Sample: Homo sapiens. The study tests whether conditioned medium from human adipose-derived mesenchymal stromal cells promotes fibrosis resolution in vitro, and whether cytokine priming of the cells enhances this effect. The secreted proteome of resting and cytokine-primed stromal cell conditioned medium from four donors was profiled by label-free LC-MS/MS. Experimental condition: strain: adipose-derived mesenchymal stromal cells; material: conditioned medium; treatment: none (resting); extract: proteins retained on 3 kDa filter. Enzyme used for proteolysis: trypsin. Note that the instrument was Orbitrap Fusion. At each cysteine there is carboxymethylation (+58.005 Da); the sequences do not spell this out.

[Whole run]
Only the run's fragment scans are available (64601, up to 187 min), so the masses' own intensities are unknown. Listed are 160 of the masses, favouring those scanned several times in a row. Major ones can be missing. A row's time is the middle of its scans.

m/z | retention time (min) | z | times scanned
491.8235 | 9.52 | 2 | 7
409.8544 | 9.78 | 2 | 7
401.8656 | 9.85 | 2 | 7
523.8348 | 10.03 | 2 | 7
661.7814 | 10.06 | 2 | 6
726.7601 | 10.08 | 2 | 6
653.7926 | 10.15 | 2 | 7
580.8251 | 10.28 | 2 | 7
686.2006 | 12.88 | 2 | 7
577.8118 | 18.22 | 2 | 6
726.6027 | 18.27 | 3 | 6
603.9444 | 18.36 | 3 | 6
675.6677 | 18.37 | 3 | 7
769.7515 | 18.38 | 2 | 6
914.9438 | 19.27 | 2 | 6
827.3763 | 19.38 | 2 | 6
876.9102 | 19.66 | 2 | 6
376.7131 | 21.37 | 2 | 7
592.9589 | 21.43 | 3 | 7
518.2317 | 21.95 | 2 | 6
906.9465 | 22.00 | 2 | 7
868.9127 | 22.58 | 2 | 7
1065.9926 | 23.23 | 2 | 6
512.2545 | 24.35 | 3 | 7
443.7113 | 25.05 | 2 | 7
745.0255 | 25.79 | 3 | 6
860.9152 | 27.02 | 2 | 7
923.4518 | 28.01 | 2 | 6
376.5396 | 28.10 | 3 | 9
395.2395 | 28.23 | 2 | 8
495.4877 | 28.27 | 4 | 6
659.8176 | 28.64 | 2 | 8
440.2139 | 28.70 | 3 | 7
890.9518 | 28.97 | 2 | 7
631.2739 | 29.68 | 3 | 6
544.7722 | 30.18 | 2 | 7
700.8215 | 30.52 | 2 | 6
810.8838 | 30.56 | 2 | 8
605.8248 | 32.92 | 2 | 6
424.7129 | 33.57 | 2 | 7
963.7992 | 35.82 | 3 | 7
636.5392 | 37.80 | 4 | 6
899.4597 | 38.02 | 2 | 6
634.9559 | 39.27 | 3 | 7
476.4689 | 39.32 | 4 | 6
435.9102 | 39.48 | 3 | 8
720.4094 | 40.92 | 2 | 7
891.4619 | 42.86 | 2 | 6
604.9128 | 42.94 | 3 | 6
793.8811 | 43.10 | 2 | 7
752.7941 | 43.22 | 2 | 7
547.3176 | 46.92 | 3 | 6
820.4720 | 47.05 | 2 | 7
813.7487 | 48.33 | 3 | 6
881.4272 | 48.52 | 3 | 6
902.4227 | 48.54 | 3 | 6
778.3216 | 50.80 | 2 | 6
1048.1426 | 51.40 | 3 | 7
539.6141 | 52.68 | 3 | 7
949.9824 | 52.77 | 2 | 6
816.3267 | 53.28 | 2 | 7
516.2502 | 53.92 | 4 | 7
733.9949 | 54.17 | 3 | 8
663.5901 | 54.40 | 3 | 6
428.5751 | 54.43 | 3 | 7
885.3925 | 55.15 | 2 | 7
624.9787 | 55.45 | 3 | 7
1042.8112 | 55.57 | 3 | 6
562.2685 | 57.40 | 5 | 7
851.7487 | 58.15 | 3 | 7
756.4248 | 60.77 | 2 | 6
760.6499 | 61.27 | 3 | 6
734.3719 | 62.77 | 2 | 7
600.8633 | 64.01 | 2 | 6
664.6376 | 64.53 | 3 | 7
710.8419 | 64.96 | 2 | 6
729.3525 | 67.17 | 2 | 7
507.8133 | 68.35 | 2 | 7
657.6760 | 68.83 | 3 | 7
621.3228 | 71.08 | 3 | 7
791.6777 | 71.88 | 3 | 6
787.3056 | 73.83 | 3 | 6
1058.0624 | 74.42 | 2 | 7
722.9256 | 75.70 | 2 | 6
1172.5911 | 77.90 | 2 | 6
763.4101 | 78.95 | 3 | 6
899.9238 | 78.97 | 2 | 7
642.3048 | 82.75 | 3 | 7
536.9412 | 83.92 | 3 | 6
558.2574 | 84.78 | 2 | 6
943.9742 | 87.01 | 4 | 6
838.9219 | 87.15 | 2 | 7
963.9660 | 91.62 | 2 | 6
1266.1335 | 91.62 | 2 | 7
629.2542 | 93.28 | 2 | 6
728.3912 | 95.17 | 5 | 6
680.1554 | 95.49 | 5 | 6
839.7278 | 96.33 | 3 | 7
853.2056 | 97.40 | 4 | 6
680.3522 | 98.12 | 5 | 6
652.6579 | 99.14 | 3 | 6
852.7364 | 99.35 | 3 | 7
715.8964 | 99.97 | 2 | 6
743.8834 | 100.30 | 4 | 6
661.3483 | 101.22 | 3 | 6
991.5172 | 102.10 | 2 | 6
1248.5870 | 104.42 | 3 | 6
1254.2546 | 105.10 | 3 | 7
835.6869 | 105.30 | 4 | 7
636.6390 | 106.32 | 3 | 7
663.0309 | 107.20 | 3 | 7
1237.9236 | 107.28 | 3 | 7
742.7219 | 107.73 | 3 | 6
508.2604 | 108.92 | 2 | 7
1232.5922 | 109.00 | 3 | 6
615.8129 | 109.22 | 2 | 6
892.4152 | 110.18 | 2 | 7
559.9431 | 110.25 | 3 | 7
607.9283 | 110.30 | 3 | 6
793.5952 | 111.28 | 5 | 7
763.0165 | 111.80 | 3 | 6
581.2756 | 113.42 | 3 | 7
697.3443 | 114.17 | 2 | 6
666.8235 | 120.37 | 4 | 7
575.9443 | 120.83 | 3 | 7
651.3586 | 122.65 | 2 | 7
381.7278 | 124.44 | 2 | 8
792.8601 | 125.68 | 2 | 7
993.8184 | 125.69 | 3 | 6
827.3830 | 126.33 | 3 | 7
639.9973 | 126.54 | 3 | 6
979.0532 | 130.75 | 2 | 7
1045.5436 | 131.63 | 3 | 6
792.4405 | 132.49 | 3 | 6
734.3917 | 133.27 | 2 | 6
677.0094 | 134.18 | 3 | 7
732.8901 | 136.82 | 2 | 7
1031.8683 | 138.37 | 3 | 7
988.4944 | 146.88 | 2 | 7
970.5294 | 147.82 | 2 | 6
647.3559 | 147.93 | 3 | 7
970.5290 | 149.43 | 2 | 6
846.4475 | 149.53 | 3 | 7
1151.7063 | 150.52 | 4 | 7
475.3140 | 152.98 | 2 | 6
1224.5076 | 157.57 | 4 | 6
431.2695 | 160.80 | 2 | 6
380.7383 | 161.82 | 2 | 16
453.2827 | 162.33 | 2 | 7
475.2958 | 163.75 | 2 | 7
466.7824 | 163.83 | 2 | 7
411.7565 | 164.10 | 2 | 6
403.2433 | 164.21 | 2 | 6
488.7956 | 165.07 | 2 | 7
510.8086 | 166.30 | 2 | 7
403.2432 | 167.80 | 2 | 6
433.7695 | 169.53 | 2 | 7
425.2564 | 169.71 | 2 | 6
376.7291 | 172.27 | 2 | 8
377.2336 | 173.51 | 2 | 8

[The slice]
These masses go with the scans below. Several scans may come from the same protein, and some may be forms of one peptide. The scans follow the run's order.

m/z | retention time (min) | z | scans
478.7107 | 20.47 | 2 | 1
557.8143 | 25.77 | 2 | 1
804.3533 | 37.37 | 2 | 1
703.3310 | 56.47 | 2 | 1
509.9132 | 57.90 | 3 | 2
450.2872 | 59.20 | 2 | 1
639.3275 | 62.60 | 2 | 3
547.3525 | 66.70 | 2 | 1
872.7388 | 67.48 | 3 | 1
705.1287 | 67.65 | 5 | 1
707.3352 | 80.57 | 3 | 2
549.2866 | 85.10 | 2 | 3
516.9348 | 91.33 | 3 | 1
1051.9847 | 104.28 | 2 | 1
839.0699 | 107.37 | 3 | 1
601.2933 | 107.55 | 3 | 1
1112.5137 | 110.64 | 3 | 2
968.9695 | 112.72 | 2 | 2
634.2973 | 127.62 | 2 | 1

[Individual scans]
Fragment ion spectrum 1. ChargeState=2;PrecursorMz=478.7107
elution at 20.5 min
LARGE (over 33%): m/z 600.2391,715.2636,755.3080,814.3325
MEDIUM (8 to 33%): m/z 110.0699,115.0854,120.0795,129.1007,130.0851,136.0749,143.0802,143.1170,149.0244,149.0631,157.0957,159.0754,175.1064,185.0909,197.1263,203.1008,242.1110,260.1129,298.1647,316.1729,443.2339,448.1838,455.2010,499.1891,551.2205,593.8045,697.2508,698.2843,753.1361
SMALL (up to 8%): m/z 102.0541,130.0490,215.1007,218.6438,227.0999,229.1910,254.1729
Interpretation: AAVDTYCR (confidence 95%)
Source protein: HLA class II histocompatibility antigen, DRB1 beta chain (HLA-DRB1, P01911) (or a close relative)
Ions assigned:
715.2636	y5
600.2391	y4
814.3325	y6
115.0854	a2
143.0802	b2
136.0749	Y immonium
499.1891	y3
697.2508	y5-H2O

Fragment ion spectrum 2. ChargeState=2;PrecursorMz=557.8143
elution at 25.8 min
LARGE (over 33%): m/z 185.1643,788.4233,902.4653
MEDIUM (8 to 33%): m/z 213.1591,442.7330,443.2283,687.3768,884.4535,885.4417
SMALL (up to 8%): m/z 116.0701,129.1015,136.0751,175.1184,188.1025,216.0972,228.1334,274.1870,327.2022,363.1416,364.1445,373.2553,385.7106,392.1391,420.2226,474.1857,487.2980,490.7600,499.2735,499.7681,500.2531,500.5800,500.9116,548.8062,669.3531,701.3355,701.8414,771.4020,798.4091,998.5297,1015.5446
Interpretation: VLNTEANVVR (confidence 99%)
Source protein: Sulfhydryl oxidase 1 (QSOX1, O00391)
Ions assigned:
902.4653	y8
185.1643	a2
788.4233	y7
687.3768	y6
213.1591	b2
885.4417	y8-NH3
442.7330	y8-H2O++
443.2283	y8-NH3++
884.4535	y8-H2O
216.0972	int. NT
1015.5446	y9
175.1184	y1
487.2980	y4
499.2735	y9-H2O++
499.7681	y9-NH3++
274.1870	y2
327.2022	b3
228.1334	int. LN
188.1025	int. NT-CO
548.8062	p-H2O++
373.2553	y3
998.5297	y9-NH3
385.7106	y7-H2O++
771.4020	y7-NH3

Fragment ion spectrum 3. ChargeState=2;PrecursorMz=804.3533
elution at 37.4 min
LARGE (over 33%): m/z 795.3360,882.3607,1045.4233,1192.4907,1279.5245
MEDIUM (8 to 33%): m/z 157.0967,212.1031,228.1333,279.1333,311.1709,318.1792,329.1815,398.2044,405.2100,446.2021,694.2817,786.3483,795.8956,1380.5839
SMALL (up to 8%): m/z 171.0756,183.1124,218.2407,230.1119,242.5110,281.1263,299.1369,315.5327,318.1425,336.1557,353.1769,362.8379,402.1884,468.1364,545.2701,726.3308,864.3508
Interpretation: VGATSFYSTCQSNGK (confidence 99%)
Source protein: Complement C1s subcomponent (C1S, P09871)
Ions assigned:
1045.4233	y9
882.3607	y8
1192.4907	y10
1279.5245	y11
795.3360	y7
157.0967	b2
405.2100	y4
228.1333	b3
694.2817	y6
311.1709	b4-H2O
1380.5839	y12
329.1815	b4
398.2044	b5-H2O
318.1792	y3
212.1031	int. GAT-H2O
545.2701	b6-H2O
864.3508	y8-H2O
230.1119	int. GAT
318.1425	int. TSF-H2O
336.1557	int. TSF

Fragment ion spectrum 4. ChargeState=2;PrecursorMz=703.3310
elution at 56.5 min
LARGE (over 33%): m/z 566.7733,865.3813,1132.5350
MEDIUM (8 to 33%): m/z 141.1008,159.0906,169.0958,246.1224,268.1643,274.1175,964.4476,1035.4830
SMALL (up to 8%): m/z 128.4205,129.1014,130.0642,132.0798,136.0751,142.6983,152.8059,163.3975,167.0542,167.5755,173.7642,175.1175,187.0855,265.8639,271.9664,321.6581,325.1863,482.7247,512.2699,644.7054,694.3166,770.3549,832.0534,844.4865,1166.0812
Interpretation: SWPAVGNCSSALR (confidence 99%)
Source protein: Hemopexin (HPX, P02790)
Ions assigned:
566.7733	y11++
865.3813	y8
1132.5350	y11
964.4476	y9
274.1175	b2
246.1224	a2
169.0958	int. PA
159.0906	W immonium
1035.4830	y10
268.1643	int. PAV
141.1008	int. PA-CO
694.3166	y6
325.1863	int. PAVG
482.7247	y9++
175.1175	y1

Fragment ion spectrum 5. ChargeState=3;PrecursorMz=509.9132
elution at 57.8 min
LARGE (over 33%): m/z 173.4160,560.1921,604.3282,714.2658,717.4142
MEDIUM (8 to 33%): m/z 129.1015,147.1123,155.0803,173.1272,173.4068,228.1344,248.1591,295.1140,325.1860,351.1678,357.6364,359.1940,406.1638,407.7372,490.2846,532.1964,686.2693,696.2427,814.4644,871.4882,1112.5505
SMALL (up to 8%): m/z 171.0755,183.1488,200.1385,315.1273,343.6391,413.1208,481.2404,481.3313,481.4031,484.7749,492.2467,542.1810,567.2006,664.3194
Interpretation: CGHGFPGPLNIETK (confidence 99%)
Source protein: Complement C1s subcomponent (C1S, P09871)
Ions assigned:
714.2658	b7
560.1921	b5
604.3282	y5
717.4142	y6
407.7372	y7++
814.4644	y7
248.1591	y2
532.1964	a5
129.1015	y1-H2O
406.1638	b8++
871.4882	y8
147.1123	y1
490.2846	y4
357.6364	b7++
686.2693	a7
359.1940	y3-H2O
155.0803	int. PG
228.1344	int. LN
325.1860	int. PLN
413.1208	b4
200.1385	int. LN-CO
542.1810	b5-H2O
484.7749	y9++

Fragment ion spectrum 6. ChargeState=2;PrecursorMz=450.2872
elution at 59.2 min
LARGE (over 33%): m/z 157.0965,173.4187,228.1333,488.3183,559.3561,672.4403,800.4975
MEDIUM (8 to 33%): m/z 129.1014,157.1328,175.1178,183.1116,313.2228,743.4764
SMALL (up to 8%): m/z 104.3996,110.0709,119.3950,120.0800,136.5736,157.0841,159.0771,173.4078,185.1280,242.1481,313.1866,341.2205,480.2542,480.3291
Interpretation: VGALASLIR (confidence 99%)
Source protein: Carboxypeptidase Q (CPQ, Q9Y646)
Ions assigned:
559.3561	y5
800.4975	y8
488.3183	y4
157.0965	b2
672.4403	y6
228.1333	b3
743.4764	y7
157.1328	int. AL-CO
175.1178	y1
129.1014	a2
313.2228	a4
185.1280	int. AL
313.1866	int. GALA
242.1481	int. GAL
341.2205	b4
159.0771	int. AS

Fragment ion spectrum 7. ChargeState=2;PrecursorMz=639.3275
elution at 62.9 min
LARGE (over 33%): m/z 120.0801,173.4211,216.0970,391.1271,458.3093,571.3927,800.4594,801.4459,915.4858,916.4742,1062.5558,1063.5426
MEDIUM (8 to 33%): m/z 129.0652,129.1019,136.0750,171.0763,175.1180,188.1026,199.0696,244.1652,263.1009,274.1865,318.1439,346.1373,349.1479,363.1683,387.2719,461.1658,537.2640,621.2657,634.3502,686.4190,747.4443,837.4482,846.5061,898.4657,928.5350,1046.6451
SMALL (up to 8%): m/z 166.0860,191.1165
Interpretation: TNFDNDIALVR (confidence 99%)
Source protein: Complement C1s subcomponent (C1S, P09871)
Ions assigned:
216.0970	b2
571.3927	y5
915.4858	y8
1062.5558	y9
458.3093	y4
800.4594	y7
120.0801	F immonium
686.4190	y6
175.1180	y1
387.2719	y3
274.1865	y2
263.1009	int. FD
199.0696	b2-NH3
188.1026	a2
363.1683	b3
898.4657	y8-NH3
461.1658	b4-NH3
346.1373	b3-NH3

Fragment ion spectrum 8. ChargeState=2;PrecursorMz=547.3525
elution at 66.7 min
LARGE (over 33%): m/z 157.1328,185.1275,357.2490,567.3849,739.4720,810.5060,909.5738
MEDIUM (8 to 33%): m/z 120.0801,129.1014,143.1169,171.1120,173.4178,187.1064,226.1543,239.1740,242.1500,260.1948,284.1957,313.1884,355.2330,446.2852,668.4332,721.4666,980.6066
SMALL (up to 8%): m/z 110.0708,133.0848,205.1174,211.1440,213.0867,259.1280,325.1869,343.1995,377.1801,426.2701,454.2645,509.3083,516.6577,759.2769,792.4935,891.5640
Interpretation: IAVAATPIPKL (confidence 99%)
Source protein: Dipeptidyl peptidase 1 (CTSC, P53634)
Ions assigned:
357.2490	y3
185.1275	b2
810.5060	y8
909.5738	y9
157.1328	a2
567.3849	y5
739.4720	y7
226.1543	int. PK
284.1957	b3
668.4332	y6
980.6066	y10
171.1120	int. AV
143.1169	int. AV-CO
446.2852	y9-H2O++
260.1948	y2
242.1500	int. AVA
355.2330	b4
313.1884	int. AVAA
792.4935	y8-H2O
211.1440	int. PI
343.1995	int. VAAT
509.3083	b6-H2O
891.5640	y9-H2O
426.2701	b5

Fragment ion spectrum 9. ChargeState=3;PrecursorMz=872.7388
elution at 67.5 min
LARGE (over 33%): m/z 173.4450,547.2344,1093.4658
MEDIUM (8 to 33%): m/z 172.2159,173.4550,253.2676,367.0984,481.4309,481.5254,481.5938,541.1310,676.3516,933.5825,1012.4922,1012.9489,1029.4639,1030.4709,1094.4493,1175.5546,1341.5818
Interpretation: VEKPTADAEAYVFTPNM[Oxidation]ICAGGEK as its M+1 isotope (confidence 50%) or VEKPTADAEAYVFTP[Oxidation]NMICAGGEK as its M+1 isotope (confidence 10%)
Source protein: Complement C1s subcomponent (C1S, P09871), if the peptide is right
Ions assigned (best match):
1093.4658	y10
547.2344	y10++
1341.5818	y12
1175.5546	b11
1030.4709	y10-CH4SO isotope
1012.4922	b10
1029.4639	y10-CH4SO

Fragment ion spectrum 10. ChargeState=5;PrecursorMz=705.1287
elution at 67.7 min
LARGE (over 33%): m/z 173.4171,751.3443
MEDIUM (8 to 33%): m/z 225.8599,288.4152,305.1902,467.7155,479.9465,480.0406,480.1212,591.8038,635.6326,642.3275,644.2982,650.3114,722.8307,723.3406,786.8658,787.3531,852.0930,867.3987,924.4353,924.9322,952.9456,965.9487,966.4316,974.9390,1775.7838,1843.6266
Interpretation: GLTEGLHGFHVHEFGDNTAGCTSAGPHFNPLSR as its M+1 isotope (confidence 60%)
Source protein: Superoxide dismutase [Cu-Zn] (SOD1, P00441), if the peptide is right
Ions assigned:
751.3443	y14++
924.9322	b17++ isotope
786.8658	y15++
591.8038	y11++
924.4353	b17++
642.3275	y12++
966.4316	b18-NH3++
965.9487	b18-H2O++
974.9390	b18++
867.3987	b16++
722.8307	y13++
650.3114	b18+++

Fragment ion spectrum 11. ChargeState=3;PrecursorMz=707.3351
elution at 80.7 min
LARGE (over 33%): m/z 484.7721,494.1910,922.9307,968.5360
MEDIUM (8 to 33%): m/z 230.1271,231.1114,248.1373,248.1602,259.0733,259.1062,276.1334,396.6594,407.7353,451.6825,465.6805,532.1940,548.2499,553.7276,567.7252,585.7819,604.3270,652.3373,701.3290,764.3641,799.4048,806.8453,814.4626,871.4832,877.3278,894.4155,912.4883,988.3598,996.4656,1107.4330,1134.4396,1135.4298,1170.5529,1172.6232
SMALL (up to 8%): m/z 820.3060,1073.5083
Against scan 5, the neutral mass is about 592.27 Da heavier. Shared peaks include that scan's y2, y5, y7, y7++, y8 and y9++.
Interpretation: QFGPYCGHGFPGPLNIETK (confidence 99%)
Source protein: Complement C1s subcomponent (C1S, P09871)
Ions assigned:
968.5360	y9
484.7721	y9++
922.9307	y17++
494.1910	b9-H2O++
871.4832	y8
701.3290	p-H2O+++
1135.4298	b10-NH3
814.4626	y7
248.1373	a2
1172.6232	y11
567.7252	b10-H2O++
407.7353	y7++
248.1602	y2
988.3598	b9-NH3
604.3270	y5
1134.4396	b10-H2O
259.1062	b2-NH3
764.3641	y14++
894.4155	y16++
465.6805	b8-H2O++
806.8453	b15-H2O++
996.4656	y18++
276.1334	b2

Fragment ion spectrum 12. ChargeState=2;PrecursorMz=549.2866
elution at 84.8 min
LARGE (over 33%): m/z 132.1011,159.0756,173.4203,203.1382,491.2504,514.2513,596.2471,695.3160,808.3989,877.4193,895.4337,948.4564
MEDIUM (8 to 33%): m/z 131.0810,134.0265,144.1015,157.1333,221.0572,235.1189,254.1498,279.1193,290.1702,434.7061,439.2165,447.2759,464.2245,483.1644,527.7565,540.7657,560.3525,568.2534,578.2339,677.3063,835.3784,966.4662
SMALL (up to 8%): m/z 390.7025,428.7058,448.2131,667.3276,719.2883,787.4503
Interpretation: CSPHLVLSAL (confidence 99%)
Source protein: Hemopexin (HPX, P02790)
Ions assigned:
132.1011	y1
695.3160	b6
203.1382	y2
877.4193	b8-H2O
808.3989	b7
596.2471	b5
948.4564	b9-H2O
895.4337	b8
159.0756	int. SA
966.4662	b9
540.7657	p-NH3++
290.1702	y3
483.1644	b4
439.2165	b8-H2O++
677.3063	b6-H2O
131.0810	int. SA-CO
235.1189	int. PH
578.2339	b5-H2O
221.0572	a2
568.2534	a5
134.0265	a1
560.3525	int. PHLVL

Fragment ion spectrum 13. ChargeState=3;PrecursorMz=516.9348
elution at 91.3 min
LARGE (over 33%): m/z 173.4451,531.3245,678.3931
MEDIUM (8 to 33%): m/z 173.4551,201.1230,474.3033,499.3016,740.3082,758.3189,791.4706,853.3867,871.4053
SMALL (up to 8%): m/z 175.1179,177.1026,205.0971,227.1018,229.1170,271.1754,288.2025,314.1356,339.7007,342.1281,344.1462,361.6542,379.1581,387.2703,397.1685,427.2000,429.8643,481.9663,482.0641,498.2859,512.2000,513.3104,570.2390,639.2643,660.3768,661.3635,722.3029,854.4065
Interpretation: VEDPESTLFGSVIR (confidence 99%)
Source protein: Complement C1s subcomponent (C1S, P09871)
Ions assigned:
678.3931	y6
531.3245	y5
758.3189	b7
474.3033	y4
740.3082	b7-H2O
871.4053	b8
791.4706	y7
853.3867	b8-H2O
201.1230	a2
229.1170	b2
570.2390	b5
175.1179	y1
639.2643	b6-H2O
227.1018	int. PE
314.1356	int. PES
288.2025	y2
387.2703	y3
344.1462	b3
513.3104	y5-H2O
271.1754	y2-NH3
339.7007	y6++
661.3635	y6-NH3
205.0971	int. FG
660.3768	y6-H2O
177.1026	int. FG-CO
342.1281	int. EDP

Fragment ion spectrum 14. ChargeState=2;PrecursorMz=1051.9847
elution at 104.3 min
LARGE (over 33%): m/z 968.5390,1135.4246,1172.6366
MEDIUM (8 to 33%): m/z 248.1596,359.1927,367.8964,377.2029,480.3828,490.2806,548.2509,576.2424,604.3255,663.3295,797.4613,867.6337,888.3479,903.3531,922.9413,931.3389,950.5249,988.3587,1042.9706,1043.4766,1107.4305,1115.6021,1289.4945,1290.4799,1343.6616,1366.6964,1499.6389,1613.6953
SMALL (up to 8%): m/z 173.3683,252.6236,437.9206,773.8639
Against scan 11, this peptide measures about 17.03 Da lighter. Recurring here: that scan's y2, y5, y9, y11 and y17++.
Interpretation: [Gln->pyro-Glu]-QFGPYCGHGFPGPLNIETK (confidence 99%)
Source protein: Complement C1s subcomponent (C1S, P09871)
Ions assigned:
968.5390	y9
1135.4246	b10
1172.6366	y11
931.3389	b8
1107.4305	a10
548.2509	a5
1043.4766	p-NH3++
988.3587	b9
1289.4945	b12
248.1596	y2
604.3255	y5
1366.6964	y13
359.1927	y3-H2O
576.2424	b5
1613.6953	b15
1499.6389	b14
1042.9706	p-H2O++
1115.6021	y10
377.2029	y3
950.5249	y9-H2O
922.9413	y17++
490.2806	y4

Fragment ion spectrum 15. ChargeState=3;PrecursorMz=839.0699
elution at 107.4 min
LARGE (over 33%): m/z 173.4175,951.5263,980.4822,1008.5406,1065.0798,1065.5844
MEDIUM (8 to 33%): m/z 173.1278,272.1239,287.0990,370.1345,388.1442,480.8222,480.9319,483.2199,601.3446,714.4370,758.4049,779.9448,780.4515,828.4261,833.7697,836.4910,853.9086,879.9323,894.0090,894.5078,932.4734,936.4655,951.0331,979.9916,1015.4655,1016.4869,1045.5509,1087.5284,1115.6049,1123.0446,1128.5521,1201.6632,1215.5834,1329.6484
Interpretation: DGVADVSIEDSVISLSGDHCIIGR (confidence 90%)
Source protein: Superoxide dismutase [Cu-Zn] (SOD1, P00441)
Ions assigned:
1215.5834	y11
272.1239	b3
1015.4655	y9
1128.5521	y10
936.4655	y17++

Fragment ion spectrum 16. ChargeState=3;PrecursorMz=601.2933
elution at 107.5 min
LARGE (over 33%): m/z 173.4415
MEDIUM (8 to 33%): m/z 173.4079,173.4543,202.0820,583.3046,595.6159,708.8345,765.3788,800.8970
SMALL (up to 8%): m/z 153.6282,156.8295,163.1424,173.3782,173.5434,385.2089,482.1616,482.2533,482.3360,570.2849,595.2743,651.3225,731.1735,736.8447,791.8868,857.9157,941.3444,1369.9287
Interpretation: SNALDIIFQTDLTGQK with a calcium ion in place of two protons (+37.947 Da); the site is not settled (confidence 40%)
Source protein: Complement C1s subcomponent (C1S, P09871), if the peptide is right
Ions assigned:
800.8970	y14++
595.6159	p-NH3+++
765.3788	y13++
202.0820	b2
708.8345	y12++
651.3225	y11++
791.8868	y14-H2O++
857.9157	y15++

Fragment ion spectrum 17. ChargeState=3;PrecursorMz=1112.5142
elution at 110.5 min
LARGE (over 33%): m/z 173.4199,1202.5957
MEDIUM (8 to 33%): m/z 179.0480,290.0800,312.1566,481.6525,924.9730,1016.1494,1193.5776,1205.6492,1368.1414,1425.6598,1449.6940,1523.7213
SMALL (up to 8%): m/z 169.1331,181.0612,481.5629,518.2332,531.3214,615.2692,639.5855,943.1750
Interpretation: CQPVDCGIPESIEN[Deamidated]GKVEDPESTLFGSVIR (confidence 80%)
Source protein: Complement C1s subcomponent (C1S, P09871), if the peptide is right
Ions assigned:
1202.5957	y22++
1205.6492	y11
1523.7213	y28++
1016.1494	y28+++
1425.6598	y26++
290.0800	b2
1368.1414	y25++
1193.5776	y22-H2O++
924.9730	y17++
1449.6940	y13
531.3214	y5

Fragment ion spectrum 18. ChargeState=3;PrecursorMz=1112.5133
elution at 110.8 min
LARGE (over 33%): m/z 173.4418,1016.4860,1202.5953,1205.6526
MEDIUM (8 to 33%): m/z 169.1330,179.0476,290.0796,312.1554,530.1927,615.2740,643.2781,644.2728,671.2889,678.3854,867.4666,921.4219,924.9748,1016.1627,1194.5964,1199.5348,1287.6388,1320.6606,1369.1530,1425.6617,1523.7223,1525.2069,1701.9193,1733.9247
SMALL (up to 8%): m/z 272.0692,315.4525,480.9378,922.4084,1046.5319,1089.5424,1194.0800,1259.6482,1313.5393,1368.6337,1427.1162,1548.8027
Interpretation: CQPVDCGIPESIEN[Deamidated]GKVEDPESTLFGSVIR (confidence 90%)
Source protein: Complement C1s subcomponent (C1S, P09871)
Ions assigned:
1202.5953	y22++
1205.6526	y11
290.0796	b2
643.2781	int. PVDCGI
312.1554	int. PVD
1523.7223	y28++
867.4666	y16++
1425.6617	y26++
1733.9247	y16
678.3854	y6
530.1927	int. PVDCG
1287.6388	y24++
1320.6606	y12
671.2889	int. PESIEN[Deamidated]
924.9748	y17++
1194.0800	y22-NH3++
272.0692	b2-H2O
1548.8027	y14
1089.5424	y20++

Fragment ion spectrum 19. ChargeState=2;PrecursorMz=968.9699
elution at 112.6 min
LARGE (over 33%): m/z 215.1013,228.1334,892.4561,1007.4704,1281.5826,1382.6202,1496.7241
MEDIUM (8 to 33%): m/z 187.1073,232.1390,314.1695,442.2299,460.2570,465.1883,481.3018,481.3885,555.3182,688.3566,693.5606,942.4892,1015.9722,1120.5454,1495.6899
Interpretation: DVVQITCLDGFEVVEGR (confidence 99%)
Source protein: Complement C1s subcomponent (C1S, P09871)
Ions assigned:
1382.6202	y12
892.4561	y8
1281.5826	y11
228.1334	int. VQ
1007.4704	y9
215.1013	b2
1495.6899	y13
187.1073	a2
442.2299	b4
1120.5454	y10
314.1695	b3
460.2570	y4
688.3566	y6
232.1390	y2
555.3182	b5

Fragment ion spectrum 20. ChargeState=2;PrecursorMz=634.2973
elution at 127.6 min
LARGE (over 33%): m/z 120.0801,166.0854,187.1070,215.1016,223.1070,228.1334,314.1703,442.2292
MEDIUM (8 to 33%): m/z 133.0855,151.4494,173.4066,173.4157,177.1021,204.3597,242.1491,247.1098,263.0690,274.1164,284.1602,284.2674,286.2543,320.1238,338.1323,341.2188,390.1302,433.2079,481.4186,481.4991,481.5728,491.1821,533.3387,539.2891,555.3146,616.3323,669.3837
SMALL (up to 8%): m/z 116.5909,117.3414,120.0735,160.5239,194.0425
Relative to scan 19, the neutral mass is about 669.35 Da lighter. The peaks in common include that scan's b2, b3, b4 and b5. Shifted by that mass: scan 19's y8 to 223.1070 (y2 here), y9 to 338.1323 (y3 here).
Interpretation: DVVQITCLDGF (confidence 99%)
Source protein: Complement C1s subcomponent (C1S, P09871)
Ions assigned:
166.0854	y1
223.1070	y2
120.0801	F immonium
215.1016	b2
187.1070	a2
228.1334	int. VQ
442.2292	b4
314.1703	b3
555.3146	b5
263.0690	int. TC
433.2079	y4-H2O
491.1821	int. TCLD
320.1238	y3-H2O
338.1323	y3
390.1302	int. CLD
242.1491	int. QI
341.2188	int. VQI

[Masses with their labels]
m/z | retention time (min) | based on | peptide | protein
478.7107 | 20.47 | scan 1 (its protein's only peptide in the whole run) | AAVDTYCR | HLA-DRB1 (or a close relative) (rests on one peptide)
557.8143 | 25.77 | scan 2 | VLNTEANVVR | QSOX1
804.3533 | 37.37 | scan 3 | VGATSFYSTCQSNGK | C1S
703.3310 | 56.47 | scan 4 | SWPAVGNCSSALR | HPX
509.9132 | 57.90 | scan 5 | CGHGFPGPLNIETK | C1S
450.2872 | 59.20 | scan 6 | VGALASLIR | CPQ
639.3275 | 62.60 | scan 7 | TNFDNDIALVR | C1S
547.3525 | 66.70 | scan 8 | IAVAATPIPKL | CTSC
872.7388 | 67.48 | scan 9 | VEKPTADAEAYVFTPNM[Oxidation]ICAGGEK as its M+1 isotope (only a guess) | C1S, if the peptide is right
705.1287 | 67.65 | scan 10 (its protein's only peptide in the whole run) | GLTEGLHGFHVHEFGDNTAGCTSAGPHFNPLSR as its M+1 isotope (uncertain) | SOD1, if the peptide is right (rests on one peptide)
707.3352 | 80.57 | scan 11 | QFGPYCGHGFPGPLNIETK | C1S
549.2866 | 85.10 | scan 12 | CSPHLVLSAL | HPX
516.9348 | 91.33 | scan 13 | VEDPESTLFGSVIR | C1S
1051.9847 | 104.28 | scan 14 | [Gln->pyro-Glu]-QFGPYCGHGFPGPLNIETK | C1S
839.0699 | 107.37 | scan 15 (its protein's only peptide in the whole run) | DGVADVSIEDSVISLSGDHCIIGR | SOD1 (rests on one peptide)
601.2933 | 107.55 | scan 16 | SNALDIIFQTDLTGQK and a calcium ion in place of two protons (+37.947 Da), position not fixed by the fragments (only a guess) | C1S, if the peptide is right
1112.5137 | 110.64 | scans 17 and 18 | CQPVDCGIPESIEN[Deamidated]GKVEDPESTLFGSVIR | C1S
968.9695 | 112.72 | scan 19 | DVVQITCLDGFEVVEGR | C1S
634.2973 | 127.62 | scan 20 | DVVQITCLDGF | C1S

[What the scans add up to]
- Scans 3, 5, 7, 11, 13, 14, 18, 19 and 20: 8 peptides of Complement C1s subcomponent (C1S, P09871). These scans cover residues 246-264, 315-346, 354-383 and 524-534 of its 688 residues. Scans 9, 16 and 17 may belong here too.
- Scans 4 and 12: 2 peptides of Hemopexin (HPX, P02790). These scans cover residues 181-193 and 257-266 of its 462 residues.